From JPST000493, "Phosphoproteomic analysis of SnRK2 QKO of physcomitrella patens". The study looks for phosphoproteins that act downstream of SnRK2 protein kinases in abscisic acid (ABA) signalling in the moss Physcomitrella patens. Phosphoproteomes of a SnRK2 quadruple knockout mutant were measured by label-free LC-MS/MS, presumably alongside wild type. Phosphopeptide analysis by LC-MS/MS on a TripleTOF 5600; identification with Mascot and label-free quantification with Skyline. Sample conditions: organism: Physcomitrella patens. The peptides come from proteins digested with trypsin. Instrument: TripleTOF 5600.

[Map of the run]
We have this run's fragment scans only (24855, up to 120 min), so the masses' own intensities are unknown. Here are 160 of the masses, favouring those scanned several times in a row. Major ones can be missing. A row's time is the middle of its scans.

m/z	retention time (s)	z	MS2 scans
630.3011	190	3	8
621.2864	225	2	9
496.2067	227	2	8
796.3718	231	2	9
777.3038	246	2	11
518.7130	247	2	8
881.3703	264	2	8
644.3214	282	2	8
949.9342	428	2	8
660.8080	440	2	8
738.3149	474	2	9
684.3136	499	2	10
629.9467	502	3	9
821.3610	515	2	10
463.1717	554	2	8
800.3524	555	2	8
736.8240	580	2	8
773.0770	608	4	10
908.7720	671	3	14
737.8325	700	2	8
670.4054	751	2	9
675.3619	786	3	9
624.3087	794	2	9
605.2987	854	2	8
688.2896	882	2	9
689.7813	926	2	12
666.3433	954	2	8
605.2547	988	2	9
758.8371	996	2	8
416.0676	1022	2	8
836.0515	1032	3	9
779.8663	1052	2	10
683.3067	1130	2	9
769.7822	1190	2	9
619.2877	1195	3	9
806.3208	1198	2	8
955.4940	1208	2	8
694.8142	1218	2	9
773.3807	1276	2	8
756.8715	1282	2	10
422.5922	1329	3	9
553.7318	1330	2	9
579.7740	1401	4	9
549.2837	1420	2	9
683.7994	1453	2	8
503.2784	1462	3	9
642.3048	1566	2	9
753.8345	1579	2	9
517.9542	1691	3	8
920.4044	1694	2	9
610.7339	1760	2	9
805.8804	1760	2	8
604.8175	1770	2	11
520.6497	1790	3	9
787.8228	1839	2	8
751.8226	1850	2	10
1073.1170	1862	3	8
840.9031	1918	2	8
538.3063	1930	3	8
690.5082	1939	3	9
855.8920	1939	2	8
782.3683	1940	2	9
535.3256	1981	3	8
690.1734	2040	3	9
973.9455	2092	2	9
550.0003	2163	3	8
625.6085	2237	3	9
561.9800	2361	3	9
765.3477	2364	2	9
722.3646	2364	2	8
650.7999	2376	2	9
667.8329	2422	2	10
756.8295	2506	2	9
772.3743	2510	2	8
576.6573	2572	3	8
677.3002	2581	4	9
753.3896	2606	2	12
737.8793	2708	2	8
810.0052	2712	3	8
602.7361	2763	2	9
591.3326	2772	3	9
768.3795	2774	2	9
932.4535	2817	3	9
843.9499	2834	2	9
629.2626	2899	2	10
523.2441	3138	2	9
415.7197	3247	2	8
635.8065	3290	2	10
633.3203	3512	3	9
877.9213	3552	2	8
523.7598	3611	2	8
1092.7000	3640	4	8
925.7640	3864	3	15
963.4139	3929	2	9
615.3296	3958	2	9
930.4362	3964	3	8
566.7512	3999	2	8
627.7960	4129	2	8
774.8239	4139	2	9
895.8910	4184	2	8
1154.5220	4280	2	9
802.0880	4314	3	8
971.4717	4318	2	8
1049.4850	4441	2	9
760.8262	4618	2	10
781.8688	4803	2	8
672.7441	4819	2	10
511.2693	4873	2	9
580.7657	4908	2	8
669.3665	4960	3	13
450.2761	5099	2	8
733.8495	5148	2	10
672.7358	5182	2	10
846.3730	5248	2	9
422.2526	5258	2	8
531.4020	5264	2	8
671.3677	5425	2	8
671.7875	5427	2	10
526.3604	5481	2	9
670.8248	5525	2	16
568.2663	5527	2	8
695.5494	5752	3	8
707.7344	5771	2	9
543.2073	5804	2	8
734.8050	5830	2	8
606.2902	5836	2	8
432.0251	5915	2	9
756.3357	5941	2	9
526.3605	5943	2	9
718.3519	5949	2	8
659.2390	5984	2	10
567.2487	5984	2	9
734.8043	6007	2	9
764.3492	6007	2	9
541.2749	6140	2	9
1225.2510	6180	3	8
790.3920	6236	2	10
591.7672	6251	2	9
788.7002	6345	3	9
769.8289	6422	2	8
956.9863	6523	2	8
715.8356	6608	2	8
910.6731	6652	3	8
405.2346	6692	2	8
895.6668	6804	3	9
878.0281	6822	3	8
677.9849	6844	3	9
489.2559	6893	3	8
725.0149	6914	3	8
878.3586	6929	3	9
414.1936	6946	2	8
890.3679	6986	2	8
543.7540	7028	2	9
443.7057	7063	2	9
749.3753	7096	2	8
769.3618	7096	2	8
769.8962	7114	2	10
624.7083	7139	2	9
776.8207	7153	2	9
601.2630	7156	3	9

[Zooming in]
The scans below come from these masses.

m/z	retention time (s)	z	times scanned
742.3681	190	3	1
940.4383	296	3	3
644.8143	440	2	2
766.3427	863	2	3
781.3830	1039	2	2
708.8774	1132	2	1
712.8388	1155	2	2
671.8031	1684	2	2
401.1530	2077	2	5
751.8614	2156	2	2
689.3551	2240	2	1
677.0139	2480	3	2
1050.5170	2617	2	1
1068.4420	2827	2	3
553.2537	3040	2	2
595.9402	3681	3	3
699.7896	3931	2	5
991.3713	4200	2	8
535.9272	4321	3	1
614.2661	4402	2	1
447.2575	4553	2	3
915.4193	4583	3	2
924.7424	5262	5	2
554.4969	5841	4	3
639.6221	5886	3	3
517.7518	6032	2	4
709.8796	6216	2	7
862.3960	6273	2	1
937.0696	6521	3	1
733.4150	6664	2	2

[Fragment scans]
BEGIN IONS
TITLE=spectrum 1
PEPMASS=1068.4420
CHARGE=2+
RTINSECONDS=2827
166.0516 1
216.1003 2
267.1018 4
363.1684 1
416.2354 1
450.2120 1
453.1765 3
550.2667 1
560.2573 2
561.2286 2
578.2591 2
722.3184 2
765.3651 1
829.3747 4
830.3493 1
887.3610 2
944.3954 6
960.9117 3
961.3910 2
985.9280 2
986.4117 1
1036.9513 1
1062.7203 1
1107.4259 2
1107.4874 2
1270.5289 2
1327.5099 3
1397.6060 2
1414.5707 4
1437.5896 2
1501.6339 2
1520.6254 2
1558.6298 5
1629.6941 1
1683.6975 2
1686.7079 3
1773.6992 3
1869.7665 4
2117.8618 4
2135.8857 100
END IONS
Sequences that fit:
1. TNFSGAGSSGYYDGRYWTM[+15.9949] (very strong, 99%)
What each peak is:
y1 166.0516
b2 216.1003
y2 267.1018
b3 363.1684
y3 453.1765
a6 550.2667
b6-H2O 560.2573
b6-NH3 561.2286
b6 578.2591
b8 722.3184
y6-CH4SO 765.3651
y6 829.3747
y16 2+ 887.3610
y7 944.3954
y17 2+ 960.9117
b18 2+ 985.9280
y9 1270.5289
y11 1414.5707
y12 1501.6339
b15 1520.6254
y13 1558.6298
y14 1629.6941
b16 1683.6975
y15 1686.7079
y16 1773.6992
b17 1869.7665
prec 2135.8857

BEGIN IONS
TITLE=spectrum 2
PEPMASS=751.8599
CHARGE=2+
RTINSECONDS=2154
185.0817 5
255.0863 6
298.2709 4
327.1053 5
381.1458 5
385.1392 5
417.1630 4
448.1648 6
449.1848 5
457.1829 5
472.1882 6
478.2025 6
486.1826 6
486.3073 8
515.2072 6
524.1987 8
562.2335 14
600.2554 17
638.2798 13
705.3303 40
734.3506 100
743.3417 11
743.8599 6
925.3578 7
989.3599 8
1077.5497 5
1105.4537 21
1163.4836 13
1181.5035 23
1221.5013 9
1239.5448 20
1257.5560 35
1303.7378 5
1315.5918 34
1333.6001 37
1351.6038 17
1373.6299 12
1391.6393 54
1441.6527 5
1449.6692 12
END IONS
Sequences that fit: unknown

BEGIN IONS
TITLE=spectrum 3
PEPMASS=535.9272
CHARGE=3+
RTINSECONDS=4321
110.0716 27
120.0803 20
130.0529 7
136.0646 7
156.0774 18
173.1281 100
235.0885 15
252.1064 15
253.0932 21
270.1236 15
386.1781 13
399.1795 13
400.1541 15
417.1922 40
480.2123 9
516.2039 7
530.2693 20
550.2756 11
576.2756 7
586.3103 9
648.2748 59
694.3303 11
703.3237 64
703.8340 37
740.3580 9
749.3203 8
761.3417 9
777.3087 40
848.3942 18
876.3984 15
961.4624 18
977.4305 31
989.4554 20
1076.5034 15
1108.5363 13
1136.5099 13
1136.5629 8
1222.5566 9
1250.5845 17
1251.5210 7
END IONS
Sequences that fit:
1. SLGGRDFDEVLFNH (very strong, 99%)
What each peak is:
immonium H 110.0716
immonium F 120.0803
y1 156.0774
a2 173.1281
y2-NH3 253.0932
y2 270.1236
internal GGRD 386.1781
y3-H2O 399.1795
y3-NH3 400.1541
y3 417.1922
b9-H2O 2+ 480.2123
y4 530.2693
y12-H2O 2+ 694.3303
y12 2+ 703.3237
y6-H2O 740.3580
b8 848.3942
b9 977.4305
b10 1076.5034

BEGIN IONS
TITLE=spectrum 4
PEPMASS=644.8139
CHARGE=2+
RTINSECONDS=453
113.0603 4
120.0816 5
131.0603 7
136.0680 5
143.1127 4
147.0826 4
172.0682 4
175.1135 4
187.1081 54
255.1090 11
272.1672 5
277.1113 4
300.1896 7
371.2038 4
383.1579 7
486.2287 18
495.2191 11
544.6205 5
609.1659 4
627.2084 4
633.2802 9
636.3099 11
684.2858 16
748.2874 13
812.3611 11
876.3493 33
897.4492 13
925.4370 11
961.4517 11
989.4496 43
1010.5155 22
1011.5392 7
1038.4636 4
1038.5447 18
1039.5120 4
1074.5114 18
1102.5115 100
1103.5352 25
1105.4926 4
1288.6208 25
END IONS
Sequences that fit:
1. DRVDM[+15.9949]DQILPA (very strong, 99%)
What each peak is:
y2 187.1081
b2-NH3 255.1090
y3 300.1896
b3 371.2038
b4 486.2287
b8 2+ 495.2191
prec-NH3 2+ 636.3099
b6 748.2874
b7 876.3493
b8-CH4SO 925.4370
b8 989.4496
b9 1102.5115
prec 1288.6208

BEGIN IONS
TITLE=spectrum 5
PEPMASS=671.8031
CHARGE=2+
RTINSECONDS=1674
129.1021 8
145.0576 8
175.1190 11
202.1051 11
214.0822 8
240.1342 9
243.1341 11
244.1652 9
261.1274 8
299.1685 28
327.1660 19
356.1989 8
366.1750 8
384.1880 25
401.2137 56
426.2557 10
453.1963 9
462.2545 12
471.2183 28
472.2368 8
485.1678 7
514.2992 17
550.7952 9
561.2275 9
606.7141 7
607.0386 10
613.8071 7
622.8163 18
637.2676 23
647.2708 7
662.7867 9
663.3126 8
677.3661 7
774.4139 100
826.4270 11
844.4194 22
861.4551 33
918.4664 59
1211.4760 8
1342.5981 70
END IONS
Sequences that fit:
1. SGS[+79.9663]LGSPYLPER (strong, 90%)
2. S[+79.9663]GSLGSPYLPER (very weak, 10%)
The peaks do not settle the modification site.
What each peak is for the first candidate:
y1 175.1190
b3-H3PO4 214.0822
b4-H3PO4 327.1660
b5-H3PO4 384.1880
y3 401.2137
b6-H3PO4 471.2183
y4 514.2992
y10-H3PO4 2+ 550.7952
prec-H3PO4 2+ 622.8163
y5 677.3661
y6 774.4139
b9-H3PO4 844.4194
y7 861.4551
y8 918.4664
prec 1342.5981

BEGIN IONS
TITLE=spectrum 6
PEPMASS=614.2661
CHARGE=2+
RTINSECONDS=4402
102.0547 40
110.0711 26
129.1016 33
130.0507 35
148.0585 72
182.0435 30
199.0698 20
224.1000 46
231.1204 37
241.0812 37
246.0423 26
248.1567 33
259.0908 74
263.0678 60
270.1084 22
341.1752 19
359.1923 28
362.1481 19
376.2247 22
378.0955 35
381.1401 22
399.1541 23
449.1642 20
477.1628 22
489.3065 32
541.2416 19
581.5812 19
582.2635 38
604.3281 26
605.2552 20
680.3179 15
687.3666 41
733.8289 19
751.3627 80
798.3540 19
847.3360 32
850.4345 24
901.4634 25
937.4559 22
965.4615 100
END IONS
Sequences that fit:
1. DM[+15.9949]DVM[+15.9949]DLQTK (very strong, 99%)
What each peak is:
y1-H2O 129.1016
b2-CH4SO 199.0698
y2 248.1567
b2 263.0678
y3-NH3 359.1923
y3 376.2247
b3 378.0955
b4 477.1628
y4 489.3065
prec-CH4SO 2+ 582.2635
y5 604.3281
prec-H2O 2+ 605.2552
y6-CH4SO 687.3666
y6 751.3627
y7 850.4345
y8-CH4SO 901.4634
y8 965.4615

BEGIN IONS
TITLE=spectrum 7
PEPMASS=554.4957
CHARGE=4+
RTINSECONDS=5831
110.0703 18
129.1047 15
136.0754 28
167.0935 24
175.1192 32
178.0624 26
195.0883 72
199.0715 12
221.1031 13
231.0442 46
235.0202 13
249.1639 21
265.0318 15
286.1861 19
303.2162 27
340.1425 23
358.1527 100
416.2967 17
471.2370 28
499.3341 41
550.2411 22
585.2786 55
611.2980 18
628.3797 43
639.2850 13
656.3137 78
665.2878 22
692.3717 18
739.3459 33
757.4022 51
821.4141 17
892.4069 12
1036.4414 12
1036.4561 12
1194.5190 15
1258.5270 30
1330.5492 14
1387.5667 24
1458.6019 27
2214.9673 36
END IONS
Sequences that fit:
1. GHYLNATAGTC[+305.0682]EEM[+15.9949]IKR (weak, 45%)
2. GHYLNATAGTC[+305.0682]EEM[+15.9949]LKR (weak, 45%)
The sequence fits with Ile and with Leu.
What each peak is for the first candidate:
immonium H 110.0703
immonium Y 136.0754
a2 167.0935
y1 175.1192
b2 195.0883
y2-NH3 286.1861
y2 303.2162
b3-H2O 340.1425
b3 358.1527
y3 416.2967
b4 471.2370
y4-CH4SO 499.3341
prec-NH3 4+ 550.2411
b5 585.2786
y5-CH4SO 628.3797
b6-NH3 639.2850
b6 656.3137
y5 692.3717
b7-H2O 739.3459
y6 821.4141
y8 1330.5492
y9 1387.5667
y10 1458.6019
prec 2214.9673

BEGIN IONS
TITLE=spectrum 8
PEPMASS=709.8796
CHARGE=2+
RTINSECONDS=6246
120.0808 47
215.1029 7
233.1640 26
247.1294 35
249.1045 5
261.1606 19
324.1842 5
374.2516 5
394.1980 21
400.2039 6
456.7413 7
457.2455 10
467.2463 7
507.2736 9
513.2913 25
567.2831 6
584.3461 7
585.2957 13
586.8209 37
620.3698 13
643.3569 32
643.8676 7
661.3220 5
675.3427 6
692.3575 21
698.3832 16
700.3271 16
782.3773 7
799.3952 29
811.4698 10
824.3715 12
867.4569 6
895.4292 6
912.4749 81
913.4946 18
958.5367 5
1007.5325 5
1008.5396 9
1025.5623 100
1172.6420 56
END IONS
Sequences that fit:
1. DVNKQDVLLFID (very strong, 99%)
What each peak is:
immonium F 120.0808
b2 215.1029
internal LF-CO 233.1640
y2 247.1294
internal LF 261.1606
y3 394.1980
b7 2+ 400.2039
b8 2+ 456.7413
b4 457.2455
y4 507.2736
b9 2+ 513.2913
b5-H2O 567.2831
b5 585.2957
b10 2+ 586.8209
y5 620.3698
b11 2+ 643.3569
b6 700.3271
b7-NH3 782.3773
b7 799.3952
b8 912.4749
b9-H2O 1007.5325
b9-NH3 1008.5396
b9 1025.5623
b10 1172.6420

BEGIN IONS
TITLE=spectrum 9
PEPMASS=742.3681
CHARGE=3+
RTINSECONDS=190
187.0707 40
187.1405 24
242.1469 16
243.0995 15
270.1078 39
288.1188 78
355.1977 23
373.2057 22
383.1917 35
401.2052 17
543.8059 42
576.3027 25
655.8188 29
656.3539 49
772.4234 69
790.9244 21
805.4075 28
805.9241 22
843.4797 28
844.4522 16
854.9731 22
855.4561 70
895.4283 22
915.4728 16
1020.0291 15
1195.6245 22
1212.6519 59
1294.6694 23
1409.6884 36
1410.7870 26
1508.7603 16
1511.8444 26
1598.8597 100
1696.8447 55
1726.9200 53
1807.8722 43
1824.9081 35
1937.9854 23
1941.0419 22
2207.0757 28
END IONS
Sequences that fit:
1. GETLQSTVVGS[+79.9663]SRAPVATQTR (strong, 90%)
2. GETLQSTVVGSS[+79.9663]RAPVATQTR (very weak, 5%)
The peaks do not settle the modification site.
What each peak is for the first candidate:
b2 187.0707
b3-H2O 270.1078
b3 288.1188
a4 373.2057
b4-H2O 383.1917
b4 401.2052
y10 2+ 543.8059
y5 576.3027
y12 2+ 655.8188
y13-H3PO4 2+ 656.3539
y7 772.4234
y15 2+ 805.4075
y8 843.4797
b9 915.4728
y19 2+ 1020.0291
y12-H3PO4 1212.6519
y13 1409.6884
y14-H3PO4 1410.7870
y14 1508.7603
y15-H3PO4 1511.8444
y16-H3PO4 1598.8597
y16 1696.8447
y17-H3PO4 1726.9200
y17-NH3 1807.8722
y17 1824.9081
y18 1937.9854
y19-H3PO4 1941.0419

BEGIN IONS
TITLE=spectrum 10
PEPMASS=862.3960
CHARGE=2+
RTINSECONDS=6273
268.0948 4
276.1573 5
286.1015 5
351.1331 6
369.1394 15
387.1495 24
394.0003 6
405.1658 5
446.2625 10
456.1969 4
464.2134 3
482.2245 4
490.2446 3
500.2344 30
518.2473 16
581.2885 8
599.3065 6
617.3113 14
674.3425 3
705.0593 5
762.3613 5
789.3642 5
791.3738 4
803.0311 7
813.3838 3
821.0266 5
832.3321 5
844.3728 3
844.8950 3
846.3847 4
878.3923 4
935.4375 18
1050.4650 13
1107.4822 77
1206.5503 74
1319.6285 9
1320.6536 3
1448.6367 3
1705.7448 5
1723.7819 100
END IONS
Sequences that fit:
1. DSTTIVGDGSTQ[+0.9840]DAVEK (strong, 95%)
What each peak is:
y2 276.1573
b3-H2O 286.1015
b4-H2O 387.1495
b4 405.1658
y4 446.2625
b5-H2O 500.2344
b5 518.2473
b6-H2O 599.3065
b6 617.3113
b7 674.3425
b8 789.3642
y7 791.3738
b9 846.3847
y9 935.4375
y10 1050.4650
y11 1107.4822
y12 1206.5503
y13 1319.6285
b15 1448.6367
prec 1723.7819

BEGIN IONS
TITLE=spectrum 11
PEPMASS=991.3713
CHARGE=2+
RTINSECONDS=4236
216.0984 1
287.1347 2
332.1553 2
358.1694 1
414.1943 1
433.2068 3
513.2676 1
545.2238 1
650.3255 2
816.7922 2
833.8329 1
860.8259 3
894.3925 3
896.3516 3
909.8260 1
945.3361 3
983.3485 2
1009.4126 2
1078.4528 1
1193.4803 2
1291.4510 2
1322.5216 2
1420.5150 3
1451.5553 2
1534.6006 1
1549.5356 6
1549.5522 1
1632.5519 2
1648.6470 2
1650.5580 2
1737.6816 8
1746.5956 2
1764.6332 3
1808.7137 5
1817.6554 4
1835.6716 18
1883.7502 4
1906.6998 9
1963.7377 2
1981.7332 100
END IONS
Sequences that fit:
1. GVQEVHDEDS[+79.9663]DEETNAAG (very strong, 99%)
What each peak is:
internal TN 216.0984
internal TNA 287.1347
y4 332.1553
b4 414.1943
y5 433.2068
b5 513.2676
y6-NH3 545.2238
b6 650.3255
b14-H2O 2+ 816.7922
b15-H3PO4 2+ 833.8329
b8 894.3925
b16-NH3 2+ 909.8260
b17-NH3 2+ 945.3361
b9 1009.4126
b10-H3PO4 1078.4528
b11-H3PO4 1193.4803
b11 1291.4510
b12-H3PO4 1322.5216
b12 1420.5150
b13-H3PO4 1451.5553
b13 1549.5356
b14-H2O 1632.5519
b14 1650.5580
b16-H3PO4 1737.6816
b15-H2O 1746.5956
b15 1764.6332
b17-H3PO4 1808.7137
b16-H2O 1817.6554
b16 1835.6716
b17 1906.6998
prec 1981.7332

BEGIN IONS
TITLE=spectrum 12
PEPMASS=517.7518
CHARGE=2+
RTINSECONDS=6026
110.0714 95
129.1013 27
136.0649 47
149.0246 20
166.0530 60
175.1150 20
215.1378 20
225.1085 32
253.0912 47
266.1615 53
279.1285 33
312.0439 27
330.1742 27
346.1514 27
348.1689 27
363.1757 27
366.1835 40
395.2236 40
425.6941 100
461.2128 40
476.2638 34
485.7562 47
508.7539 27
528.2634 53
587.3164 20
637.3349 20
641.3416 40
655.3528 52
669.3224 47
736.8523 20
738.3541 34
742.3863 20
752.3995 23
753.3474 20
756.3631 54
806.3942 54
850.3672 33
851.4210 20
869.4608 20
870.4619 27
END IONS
Sequences that fit:
1. IDHKFDLM[+15.9949] (strong, 85%)
2. LDHKFDLM[+15.9949] (very weak, 15%)
The sequence fits with Ile and with Leu.
What each peak is for the first candidate:
immonium H 110.0714
y1 166.0530
y2-CH4SO 215.1378
b3-H2O 348.1689
b3 366.1835
y7 2+ 461.2128
b4-H2O 476.2638
prec-CH4SO 2+ 485.7562
prec-H2O 2+ 508.7539
b5 641.3416
y5 669.3224
b6-H2O 738.3541
y6-CH4SO 742.3863
b6 756.3631
y6 806.3942
b7 869.4608

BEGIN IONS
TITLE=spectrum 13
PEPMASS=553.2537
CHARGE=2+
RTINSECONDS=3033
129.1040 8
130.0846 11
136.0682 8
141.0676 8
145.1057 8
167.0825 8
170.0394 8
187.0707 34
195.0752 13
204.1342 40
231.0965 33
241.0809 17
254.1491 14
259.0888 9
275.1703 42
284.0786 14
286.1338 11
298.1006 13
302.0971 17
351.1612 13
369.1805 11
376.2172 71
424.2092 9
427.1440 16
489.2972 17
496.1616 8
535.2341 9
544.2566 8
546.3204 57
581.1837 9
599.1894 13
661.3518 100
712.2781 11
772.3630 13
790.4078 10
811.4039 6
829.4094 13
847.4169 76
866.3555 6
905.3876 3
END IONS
Sequences that fit:
1. EEGEDGLTAGK (very strong, 99%)
What each peak is:
y1-NH3 130.0846
internal EG 187.0707
y2 204.1342
a2 231.0965
b2-H2O 241.0809
b2 259.0888
y3 275.1703
b3-H2O 298.1006
internal GED 302.0971
y4 376.2172
y9 2+ 424.2092
b4-H2O 427.1440
y5 489.2972
prec-H2O 2+ 544.2566
y6 546.3204
b6-H2O 599.1894
y7 661.3518
b7-H2O 712.2781
y8 790.4078
y9-H2O 829.4094
y9 847.4169

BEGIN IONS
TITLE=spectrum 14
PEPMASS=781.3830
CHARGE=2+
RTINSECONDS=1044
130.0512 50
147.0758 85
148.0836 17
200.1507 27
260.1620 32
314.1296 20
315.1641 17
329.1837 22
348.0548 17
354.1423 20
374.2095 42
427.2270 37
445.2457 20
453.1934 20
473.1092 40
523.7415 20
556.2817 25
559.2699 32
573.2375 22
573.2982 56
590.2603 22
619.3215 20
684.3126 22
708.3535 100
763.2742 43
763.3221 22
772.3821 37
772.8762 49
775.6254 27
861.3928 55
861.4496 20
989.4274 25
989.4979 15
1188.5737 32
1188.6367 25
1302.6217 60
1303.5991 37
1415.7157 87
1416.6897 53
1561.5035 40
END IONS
Sequences that fit:
1. AGISNM[+15.9949]TGLQGAANIQ (strong, 90%)
What each peak is:
y1-NH3 130.0512
y1 147.0758
y2 260.1620
b4 329.1837
y3 374.2095
y4 445.2457
y6-NH3 556.2817
b6-NH3 573.2375
y6 573.2982
b6 590.2603
prec-H2O 2+ 772.3821
prec-NH3 2+ 772.8762
b13 1188.5737
b14 1302.6217
y13-NH3 1303.5991
b15 1415.7157
y14-NH3 1416.6897

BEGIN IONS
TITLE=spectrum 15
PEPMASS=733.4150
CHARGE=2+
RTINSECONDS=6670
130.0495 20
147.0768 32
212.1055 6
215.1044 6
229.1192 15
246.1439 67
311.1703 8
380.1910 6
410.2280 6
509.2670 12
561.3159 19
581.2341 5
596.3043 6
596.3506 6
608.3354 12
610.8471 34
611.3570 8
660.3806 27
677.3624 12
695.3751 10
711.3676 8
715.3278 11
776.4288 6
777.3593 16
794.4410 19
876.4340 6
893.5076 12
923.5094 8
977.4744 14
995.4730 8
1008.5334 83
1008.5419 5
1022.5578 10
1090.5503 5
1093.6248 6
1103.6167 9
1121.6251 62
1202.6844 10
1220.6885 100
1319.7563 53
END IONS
Sequences that fit:
1. VPTPNVSVVDLVVQ (strong, 95%)
2. PVTPNVSVVDLVVQ (very weak, 5%)
The peaks leave doubt about the order of one residue pair.
What each peak is for the first candidate:
y1-NH3 130.0495
y1 147.0768
internal VD 215.1044
y2-NH3 229.1192
y2 246.1439
internal PNV 311.1703
b5 509.2670
internal PTPNVS 596.3043
b6 608.3354
b7-H2O 677.3624
b7 695.3751
b8-H2O 776.4288
b8 794.4410
b9 893.5076
b10 1008.5334
a11 1093.6248
b11-H2O 1103.6167
b11 1121.6251
b12-H2O 1202.6844
b12 1220.6885
b13 1319.7563

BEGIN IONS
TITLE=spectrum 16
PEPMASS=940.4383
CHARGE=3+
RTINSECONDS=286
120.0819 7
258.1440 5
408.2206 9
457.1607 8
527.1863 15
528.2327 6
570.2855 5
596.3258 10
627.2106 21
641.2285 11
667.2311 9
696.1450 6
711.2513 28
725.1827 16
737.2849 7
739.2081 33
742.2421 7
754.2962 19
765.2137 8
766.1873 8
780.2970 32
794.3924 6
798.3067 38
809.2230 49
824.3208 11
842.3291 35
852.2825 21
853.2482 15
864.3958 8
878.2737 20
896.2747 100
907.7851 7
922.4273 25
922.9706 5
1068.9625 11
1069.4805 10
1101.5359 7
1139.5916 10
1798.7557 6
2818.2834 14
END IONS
Sequences that fit:
1. GLSLGPASPLGAGGSSM[+15.9949]GS[+79.9663]PTFSDALFNK (very weak, 35%)
2. GLSLGPAS[+79.9663]PLGAGGSSM[+15.9949]GSPTFSDALFNK (very weak, 10%)
3. GLSLGPASPLGAGGSS[+79.9663]M[+15.9949]GSPTFSDALFNK (very weak, 5%)
The peaks do not settle the modification site.
What each peak is for the first candidate:
immonium F 120.0819
b3 258.1440
y3 408.2206
y10 2+ 570.2855
b7 596.3258
y7 794.3924
prec-H3PO4 3+ 907.7851
y21 2+ 1068.9625
y17 1798.7557

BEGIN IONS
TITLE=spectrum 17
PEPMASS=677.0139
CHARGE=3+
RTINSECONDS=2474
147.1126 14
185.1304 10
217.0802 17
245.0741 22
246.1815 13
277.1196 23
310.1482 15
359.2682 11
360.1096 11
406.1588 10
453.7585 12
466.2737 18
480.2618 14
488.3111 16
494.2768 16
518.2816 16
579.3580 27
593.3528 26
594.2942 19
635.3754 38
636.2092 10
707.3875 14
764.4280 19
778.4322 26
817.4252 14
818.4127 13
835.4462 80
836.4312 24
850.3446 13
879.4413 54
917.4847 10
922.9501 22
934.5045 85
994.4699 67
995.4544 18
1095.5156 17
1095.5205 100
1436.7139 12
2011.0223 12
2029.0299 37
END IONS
Sequences that fit:
1. LAATHVNAGVTDDQ[+0.9840]FEIVK (very strong, 99%)
What each peak is:
y1 147.1126
b2 185.1304
y2 246.1815
internal Q[+0.9840]F 277.1196
y3 359.2682
internal Q[+0.9840]FE 406.1588
y4 488.3111
b5 494.2768
b11 2+ 518.2816
y5 635.3754
b7 707.3875
y6 764.4280
b8 778.4322
b9-H2O 817.4252
b9-NH3 818.4127
b9 835.4462
y7 879.4413
b10-NH3 917.4847
y17 2+ 922.9501
b10 934.5045
y8 994.4699
y9 1095.5205
y13 1436.7139
prec 2029.0299

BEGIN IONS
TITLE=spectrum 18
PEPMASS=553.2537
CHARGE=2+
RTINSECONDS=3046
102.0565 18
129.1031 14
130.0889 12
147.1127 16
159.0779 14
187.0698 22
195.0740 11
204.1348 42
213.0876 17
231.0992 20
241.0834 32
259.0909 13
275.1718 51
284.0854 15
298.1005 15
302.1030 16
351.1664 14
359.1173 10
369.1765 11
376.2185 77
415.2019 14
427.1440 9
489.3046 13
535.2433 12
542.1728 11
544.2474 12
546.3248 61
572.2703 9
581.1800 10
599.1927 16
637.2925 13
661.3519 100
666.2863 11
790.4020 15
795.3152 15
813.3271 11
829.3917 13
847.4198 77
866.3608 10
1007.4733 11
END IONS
Same precursor as scan 13 and at about the same time. The peaks in common include that scan's y2, y3, y4, y5, y6, y7, y8 and y9.
Sequences that fit:
1. EEGEDGLTAGK (very strong, 99%)
What each peak is:
a1 102.0565
y1-H2O 129.1031
y1 147.1127
internal EG-CO 159.0779
internal EG 187.0698
y2 204.1348
a2 231.0992
b2-H2O 241.0834
b2 259.0909
y3 275.1718
b3-H2O 298.1005
internal GEDG 359.1173
y4 376.2185
y9-H2O 2+ 415.2019
b4-H2O 427.1440
y5 489.3046
b5-H2O 542.1728
prec-H2O 2+ 544.2474
y6 546.3248
b6-H2O 599.1927
y7 661.3519
y8 790.4020
b8-H2O 813.3271
y9 847.4198

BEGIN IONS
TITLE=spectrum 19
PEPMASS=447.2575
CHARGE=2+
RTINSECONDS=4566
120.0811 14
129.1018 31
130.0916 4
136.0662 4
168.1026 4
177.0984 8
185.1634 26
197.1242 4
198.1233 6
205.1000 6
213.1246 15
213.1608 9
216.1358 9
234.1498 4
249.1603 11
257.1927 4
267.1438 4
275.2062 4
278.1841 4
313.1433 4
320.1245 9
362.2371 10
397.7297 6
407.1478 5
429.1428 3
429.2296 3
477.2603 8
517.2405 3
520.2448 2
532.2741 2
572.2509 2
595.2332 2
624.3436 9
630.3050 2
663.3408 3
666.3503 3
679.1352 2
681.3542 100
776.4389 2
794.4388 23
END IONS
Sequences that fit:
1. VLGFDSKK (very strong, 99%)
What each peak is:
immonium F 120.0811
y1-H2O 129.1018
a2 185.1634
b2 213.1608
y2 275.2062
internal GFD 320.1245
y3 362.2371
y7 2+ 397.7297
y4 477.2603
b5 532.2741
y5 624.3436
y6-H2O 663.3408
y6 681.3542
y7-H2O 776.4389
y7 794.4388

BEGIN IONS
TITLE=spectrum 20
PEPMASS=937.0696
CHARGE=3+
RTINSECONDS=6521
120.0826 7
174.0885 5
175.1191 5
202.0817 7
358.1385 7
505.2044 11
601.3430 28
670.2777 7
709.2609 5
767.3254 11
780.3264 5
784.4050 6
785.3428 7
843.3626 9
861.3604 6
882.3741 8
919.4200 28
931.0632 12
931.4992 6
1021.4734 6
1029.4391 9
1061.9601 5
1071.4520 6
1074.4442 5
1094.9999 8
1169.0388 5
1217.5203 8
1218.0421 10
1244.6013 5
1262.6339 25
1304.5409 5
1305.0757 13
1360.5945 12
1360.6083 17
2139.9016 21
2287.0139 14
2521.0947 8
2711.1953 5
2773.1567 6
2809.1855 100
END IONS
Sequences that fit:
1. NSSSFFGNSSFDATPSFFGGS[+79.9663]PGGSKR (strong, 90%)
What each peak is:
immonium F 120.0826
a2 174.0885
y1 175.1191
b2 202.0817
b4-H2O 358.1385
b5-H2O 505.2044
y6 601.3430
b6 670.2777
y9-H3PO4 784.4050
y9 882.3741
prec-H2O 3+ 931.0632
y21-H3PO4 2+ 1021.4734
y10 1029.4391
y21-NH3 2+ 1061.9601
y22-H3PO4 2+ 1094.9999
y23 2+ 1217.5203
y13-H3PO4 1262.6339
y25 2+ 1304.5409
y13 1360.6083
y21 2139.9016
y22 2287.0139
y24 2521.0947
prec 2809.1855

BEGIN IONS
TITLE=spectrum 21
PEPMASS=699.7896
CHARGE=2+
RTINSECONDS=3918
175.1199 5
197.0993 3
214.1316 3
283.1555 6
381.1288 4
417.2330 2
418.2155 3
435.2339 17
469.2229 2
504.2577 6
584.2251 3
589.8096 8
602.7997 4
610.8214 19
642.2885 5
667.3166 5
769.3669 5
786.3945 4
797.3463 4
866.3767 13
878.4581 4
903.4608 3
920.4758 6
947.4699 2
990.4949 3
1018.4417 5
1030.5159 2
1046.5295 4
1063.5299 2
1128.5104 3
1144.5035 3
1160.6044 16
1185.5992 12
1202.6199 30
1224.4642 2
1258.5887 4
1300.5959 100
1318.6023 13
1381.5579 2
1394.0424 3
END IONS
Sequences that fit:
1. GRS[+79.9663]PRYS[+79.9663]PYR (very strong, 99%)
What each peak is:
y1 175.1199
b2 214.1316
b3-H3PO4 283.1555
b3 381.1288
y3-NH3 418.2155
y3 435.2339
y4-H3PO4 504.2577
y4-H2O 584.2251
y5-H3PO4 667.3166
b6 797.3463
b7-H3PO4 866.3767
y7-H3PO4 920.4758
y7 1018.4417
b9 1224.4642

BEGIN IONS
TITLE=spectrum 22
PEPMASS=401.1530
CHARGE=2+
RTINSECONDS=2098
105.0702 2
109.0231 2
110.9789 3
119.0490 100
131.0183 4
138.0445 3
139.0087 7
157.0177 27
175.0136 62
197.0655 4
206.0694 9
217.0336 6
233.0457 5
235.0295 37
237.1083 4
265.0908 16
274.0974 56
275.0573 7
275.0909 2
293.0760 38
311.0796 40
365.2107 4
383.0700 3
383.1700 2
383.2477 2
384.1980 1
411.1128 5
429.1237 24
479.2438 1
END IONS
Sequences that fit:
1. GGS[+79.9663]LAWM (very weak, 30%)
What each peak is: none made

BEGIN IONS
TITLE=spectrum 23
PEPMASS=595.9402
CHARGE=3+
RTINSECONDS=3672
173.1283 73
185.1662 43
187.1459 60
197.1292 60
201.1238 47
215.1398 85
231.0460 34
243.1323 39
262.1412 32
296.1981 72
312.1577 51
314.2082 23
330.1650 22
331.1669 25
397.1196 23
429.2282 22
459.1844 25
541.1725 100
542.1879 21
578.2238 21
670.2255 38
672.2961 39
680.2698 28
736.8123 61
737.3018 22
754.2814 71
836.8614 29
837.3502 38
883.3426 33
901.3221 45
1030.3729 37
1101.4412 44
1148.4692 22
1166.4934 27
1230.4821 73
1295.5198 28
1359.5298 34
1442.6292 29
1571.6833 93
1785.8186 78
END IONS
Sequences that fit:
1. ITVIESLM[+15.9949]NVC[+305.0682]DK (strong, 90%)
What each peak is:
internal TV-CO 173.1283
a2 187.1459
b2-H2O 197.1292
internal TV 201.1238
b2 215.1398
y2 262.1412
b3-H2O 296.1981
internal IES-H2O 312.1577
b3 314.2082
internal IES 330.1650
y3 670.2255
y9 2+ 680.2698
y10 2+ 736.8123
y12 2+ 836.8614
y5 883.3426
y6 1030.3729
y8-CH4SO 1166.4934
y8 1230.4821
y9 1359.5298
y11 1571.6833
prec 1785.8186

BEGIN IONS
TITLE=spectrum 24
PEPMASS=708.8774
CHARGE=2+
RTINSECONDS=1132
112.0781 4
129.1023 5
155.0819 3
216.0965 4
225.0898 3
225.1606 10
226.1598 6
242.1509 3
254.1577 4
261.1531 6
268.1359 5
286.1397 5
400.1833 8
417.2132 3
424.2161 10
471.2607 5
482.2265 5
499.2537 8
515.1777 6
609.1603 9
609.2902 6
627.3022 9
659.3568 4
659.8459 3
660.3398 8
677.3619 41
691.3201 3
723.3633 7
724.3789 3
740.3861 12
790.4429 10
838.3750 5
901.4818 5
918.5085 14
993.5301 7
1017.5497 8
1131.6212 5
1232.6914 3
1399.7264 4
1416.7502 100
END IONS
Sequences that fit:
1. SPTNVQLPGVYNK (very strong, 99%)
What each peak is:
y1-H2O 129.1023
internal PG 155.0819
internal TN 216.0965
internal QL 242.1509
y2 261.1531
b3 286.1397
b4 400.1833
internal PGVY 417.2132
y3 424.2161
b5-NH3 482.2265
b5 499.2537
b6-H2O 609.2902
b6 627.3022
y6-NH3 660.3398
y6 677.3619
b7-NH3 723.3633
b7 740.3861
y7 790.4429
y8-NH3 901.4818
y8 918.5085
b10 993.5301
y10 1131.6212
prec 1416.7502

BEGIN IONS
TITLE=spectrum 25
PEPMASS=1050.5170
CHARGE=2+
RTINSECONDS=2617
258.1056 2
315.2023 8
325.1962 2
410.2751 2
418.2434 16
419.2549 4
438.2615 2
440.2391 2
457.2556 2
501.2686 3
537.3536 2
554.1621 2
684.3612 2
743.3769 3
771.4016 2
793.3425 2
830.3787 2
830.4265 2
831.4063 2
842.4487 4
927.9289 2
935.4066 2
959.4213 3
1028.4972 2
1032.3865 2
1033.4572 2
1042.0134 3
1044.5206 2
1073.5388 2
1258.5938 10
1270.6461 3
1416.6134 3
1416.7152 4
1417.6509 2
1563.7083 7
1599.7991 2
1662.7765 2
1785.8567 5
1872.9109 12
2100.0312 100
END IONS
Sequences that fit:
1. INPIVM[+15.9949]SAGELESGNAGEPAK (very strong, 99%)
What each peak is:
y3 315.2023
y5 501.2686
y8 743.3769
b7 771.4016
b8 842.4487
b10 1028.4972
prec-NH3 2+ 1042.0134
y13 1258.5938
b12 1270.6461
y16 1563.7083
b16 1599.7991
y17 1662.7765
b18 1785.8567
y19 1872.9109
prec 2100.0312

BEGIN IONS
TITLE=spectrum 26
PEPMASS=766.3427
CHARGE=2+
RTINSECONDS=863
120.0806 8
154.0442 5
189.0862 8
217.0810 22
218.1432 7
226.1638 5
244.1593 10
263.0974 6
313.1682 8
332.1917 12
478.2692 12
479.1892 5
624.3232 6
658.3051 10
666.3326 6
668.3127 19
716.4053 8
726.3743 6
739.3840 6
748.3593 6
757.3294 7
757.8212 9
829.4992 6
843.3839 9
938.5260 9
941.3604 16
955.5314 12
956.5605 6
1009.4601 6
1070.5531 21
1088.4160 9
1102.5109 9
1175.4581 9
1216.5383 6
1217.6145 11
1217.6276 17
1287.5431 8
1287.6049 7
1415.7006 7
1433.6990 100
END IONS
Sequences that fit:
1. SEFDGS[+79.9663]LRLDNAK (very strong, 99%)
What each peak is:
immonium F 120.0806
a2 189.0862
b2 217.0810
y3 332.1917
y9-H3PO4 2+ 478.2692
y11 2+ 658.3051
y6 716.4053
prec-H2O 2+ 757.3294
prec-NH3 2+ 757.8212
y7 829.4992
y9-H3PO4 955.5314
y10-H3PO4 1070.5531
b10-H3PO4 1102.5109
y11-H3PO4 1217.6276
b12-H3PO4 1287.6049

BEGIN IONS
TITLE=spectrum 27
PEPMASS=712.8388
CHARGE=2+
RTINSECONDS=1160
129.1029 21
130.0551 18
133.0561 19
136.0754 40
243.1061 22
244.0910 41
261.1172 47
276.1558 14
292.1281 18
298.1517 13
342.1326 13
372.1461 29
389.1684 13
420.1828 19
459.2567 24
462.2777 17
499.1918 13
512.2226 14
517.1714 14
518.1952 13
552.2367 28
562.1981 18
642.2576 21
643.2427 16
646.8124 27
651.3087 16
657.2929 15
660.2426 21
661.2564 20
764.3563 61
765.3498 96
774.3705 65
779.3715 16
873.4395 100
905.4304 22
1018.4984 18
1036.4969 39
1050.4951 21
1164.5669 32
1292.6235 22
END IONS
Sequences that fit:
1. VVLM[+15.9949]ADEVYQQN (very strong, 99%)
What each peak is:
immonium Y 136.0754
y2-H2O 243.1061
y2-NH3 244.0910
y2 261.1172
internal YQ 292.1281
y3-NH3 372.1461
b4 459.2567
y4 552.2367
y5 651.3087
b7 774.3705
b8 873.4395
b9-H2O 1018.4984
b9 1036.4969
b10 1164.5669
b11 1292.6235

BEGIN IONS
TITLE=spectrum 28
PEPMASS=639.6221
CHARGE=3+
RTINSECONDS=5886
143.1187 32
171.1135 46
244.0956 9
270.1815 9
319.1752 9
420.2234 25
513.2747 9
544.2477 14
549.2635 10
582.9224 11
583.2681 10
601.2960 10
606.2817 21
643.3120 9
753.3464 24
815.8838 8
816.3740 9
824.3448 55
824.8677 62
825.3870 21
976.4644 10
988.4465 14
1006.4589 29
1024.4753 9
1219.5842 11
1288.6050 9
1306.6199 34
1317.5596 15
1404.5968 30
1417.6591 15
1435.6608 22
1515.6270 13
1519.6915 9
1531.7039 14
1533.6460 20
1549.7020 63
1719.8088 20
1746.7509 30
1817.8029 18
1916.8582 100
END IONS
Sequences that fit:
1. VAVNESGRPSS[+79.9663]FGETSGR (weak, 50%)
2. VAVNESGRPS[+79.9663]SFGETSGR (very weak, 30%)
3. VAVNES[+79.9663]GRPSSFGETSGR (very weak, 20%)
The peaks do not settle the modification site.
What each peak is for the first candidate:
a2 143.1187
b2 171.1135
internal NE 244.0956
b3 270.1815
y3 319.1752
y4 420.2234
b5 513.2747
y5 549.2635
y16 3+ 582.9224
b6-NH3 583.2681
y6 606.2817
y7 753.3464
y15 2+ 824.3448
y10-H3PO4 1006.4589
y12-H3PO4 1219.5842
y13-H3PO4 1306.6199
y12 1317.5596
y13 1404.5968
y14-H3PO4 1435.6608
y14-H2O 1515.6270
y14 1533.6460
y15-H3PO4 1549.7020
y17-H3PO4 1719.8088
y16 1746.7509
y17 1817.8029
prec 1916.8582

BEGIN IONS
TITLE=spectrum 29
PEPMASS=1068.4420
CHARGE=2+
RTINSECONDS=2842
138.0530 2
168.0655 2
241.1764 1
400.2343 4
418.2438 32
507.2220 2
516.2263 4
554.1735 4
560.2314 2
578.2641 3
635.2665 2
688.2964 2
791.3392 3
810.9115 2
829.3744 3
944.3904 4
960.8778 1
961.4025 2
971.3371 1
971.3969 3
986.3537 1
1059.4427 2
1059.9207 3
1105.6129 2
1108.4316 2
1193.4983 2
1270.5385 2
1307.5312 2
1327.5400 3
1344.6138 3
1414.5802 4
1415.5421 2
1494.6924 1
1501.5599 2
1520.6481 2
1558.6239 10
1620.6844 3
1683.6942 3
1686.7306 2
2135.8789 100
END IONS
The same precursor as scan 1 and at about the same time. A modification may sit on another residue here, which would move the fragments between the two sites. Recurring here: scan 1's b6, b15, b16, y6, y7, y9, y11 and y13.
Sequences that fit:
1. TNFSGAGSSGYYDGRYW[+15.9949]TM (moderate, 75%)
2. TNFSGAGSSGYYDGRYWTM[+15.9949] (very weak, 20%)
The peaks do not settle the modification site.
What each peak is for the first candidate:
b5 507.2220
b6 578.2641
b7 635.2665
b9-H2O 791.3392
y6 829.3744
y7 944.3904
y17 2+ 960.8778
prec-H2O 2+ 1059.4427
prec-NH3 2+ 1059.9207
y9 1270.5385
b13 1307.5312
y10 1327.5400
y11 1414.5802
b15 1520.6481
y13 1558.6239
b16 1683.6942
prec 2135.8789

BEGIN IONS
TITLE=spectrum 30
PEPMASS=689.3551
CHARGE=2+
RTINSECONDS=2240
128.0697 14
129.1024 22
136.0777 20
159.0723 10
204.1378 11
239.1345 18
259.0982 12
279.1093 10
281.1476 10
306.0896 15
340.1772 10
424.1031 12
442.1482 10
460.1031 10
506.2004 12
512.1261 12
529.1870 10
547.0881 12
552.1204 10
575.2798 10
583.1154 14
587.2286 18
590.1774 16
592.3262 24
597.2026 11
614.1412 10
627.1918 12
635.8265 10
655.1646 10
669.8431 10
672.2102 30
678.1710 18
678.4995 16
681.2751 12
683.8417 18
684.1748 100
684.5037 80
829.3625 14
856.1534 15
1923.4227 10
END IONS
Sequences that fit: unknown

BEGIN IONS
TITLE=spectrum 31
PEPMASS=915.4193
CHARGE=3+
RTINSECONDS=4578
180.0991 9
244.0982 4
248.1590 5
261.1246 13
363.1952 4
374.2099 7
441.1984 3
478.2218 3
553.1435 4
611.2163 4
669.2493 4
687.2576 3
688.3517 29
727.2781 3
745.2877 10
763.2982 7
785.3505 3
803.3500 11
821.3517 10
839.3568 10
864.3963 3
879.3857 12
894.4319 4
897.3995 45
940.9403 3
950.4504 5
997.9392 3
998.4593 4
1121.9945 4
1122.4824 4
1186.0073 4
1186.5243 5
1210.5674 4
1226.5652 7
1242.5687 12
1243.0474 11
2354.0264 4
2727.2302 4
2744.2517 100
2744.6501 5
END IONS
Sequences that fit:
1. LM[+15.9949]IQTM[+15.9949]NPADENKFEFDPLDDTK (strong, 90%)
What each peak is:
y2 248.1590
b2 261.1246
b3 374.2099
internal DPLD 441.1984
y4 478.2218
y6 688.3517
b7 864.3963
y16 2+ 940.9403
y8 950.4504
y17 2+ 997.9392
y19 2+ 1121.9945
y20 2+ 1186.0073
y21-CH4SO 2+ 1210.5674
y10 1226.5652
y21 2+ 1242.5687
y20-NH3 2354.0264
prec 2744.2517

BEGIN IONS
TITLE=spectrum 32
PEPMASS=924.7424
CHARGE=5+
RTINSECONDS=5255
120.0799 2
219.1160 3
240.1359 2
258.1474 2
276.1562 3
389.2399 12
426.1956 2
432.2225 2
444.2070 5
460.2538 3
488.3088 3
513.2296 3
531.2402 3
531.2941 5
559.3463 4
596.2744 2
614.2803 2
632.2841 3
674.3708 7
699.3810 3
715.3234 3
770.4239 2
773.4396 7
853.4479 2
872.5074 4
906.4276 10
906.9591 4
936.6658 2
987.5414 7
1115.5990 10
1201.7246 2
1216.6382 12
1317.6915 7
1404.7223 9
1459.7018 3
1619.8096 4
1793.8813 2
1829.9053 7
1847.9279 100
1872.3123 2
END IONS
Sequences that fit: none found

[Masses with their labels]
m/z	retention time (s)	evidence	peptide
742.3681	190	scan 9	GETLQSTVVGS[+79.9663]SRAPVATQTR (site uncertain)
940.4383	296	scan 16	GLSLGPASPLGAGGSSM[+15.9949]GS[+79.9663]PTFSDALFNK (only a guess)
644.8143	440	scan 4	DRVDM[+15.9949]DQILPA
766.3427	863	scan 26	SEFDGS[+79.9663]LRLDNAK
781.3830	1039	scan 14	AGISNM[+15.9949]TGLQGAANIQ
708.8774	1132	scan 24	SPTNVQLPGVYNK
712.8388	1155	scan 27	VVLM[+15.9949]ADEVYQQN
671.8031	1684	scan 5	SGS[+79.9663]LGSPYLPER (site uncertain)
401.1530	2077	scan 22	GGS[+79.9663]LAWM (only a guess)
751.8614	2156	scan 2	no label
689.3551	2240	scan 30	no label
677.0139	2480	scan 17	LAATHVNAGVTDDQ[+0.9840]FEIVK
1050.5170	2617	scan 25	INPIVM[+15.9949]SAGELESGNAGEPAK
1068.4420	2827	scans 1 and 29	TNFSGAGSSGYYDGRYWTM[+15.9949]
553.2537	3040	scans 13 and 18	EEGEDGLTAGK
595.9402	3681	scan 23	ITVIESLM[+15.9949]NVC[+305.0682]DK
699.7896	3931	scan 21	GRS[+79.9663]PRYS[+79.9663]PYR
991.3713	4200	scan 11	GVQEVHDEDS[+79.9663]DEETNAAG
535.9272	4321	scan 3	SLGGRDFDEVLFNH
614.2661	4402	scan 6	DM[+15.9949]DVM[+15.9949]DLQTK
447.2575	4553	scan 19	VLGFDSKK
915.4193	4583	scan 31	LM[+15.9949]IQTM[+15.9949]NPADENKFEFDPLDDTK
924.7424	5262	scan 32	no label
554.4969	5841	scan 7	GHYLNATAGTC[+305.0682]EEM[+15.9949]IKR (I or L uncertain)
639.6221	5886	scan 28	VAVNESGRPSS[+79.9663]FGETSGR (site uncertain)
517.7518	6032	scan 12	IDHKFDLM[+15.9949]
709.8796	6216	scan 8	DVNKQDVLLFID
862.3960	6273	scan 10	DSTTIVGDGSTQ[+0.9840]DAVEK
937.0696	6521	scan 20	NSSSFFGNSSFDATPSFFGGS[+79.9663]PGGSKR
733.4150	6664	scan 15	VPTPNVSVVDLVVQ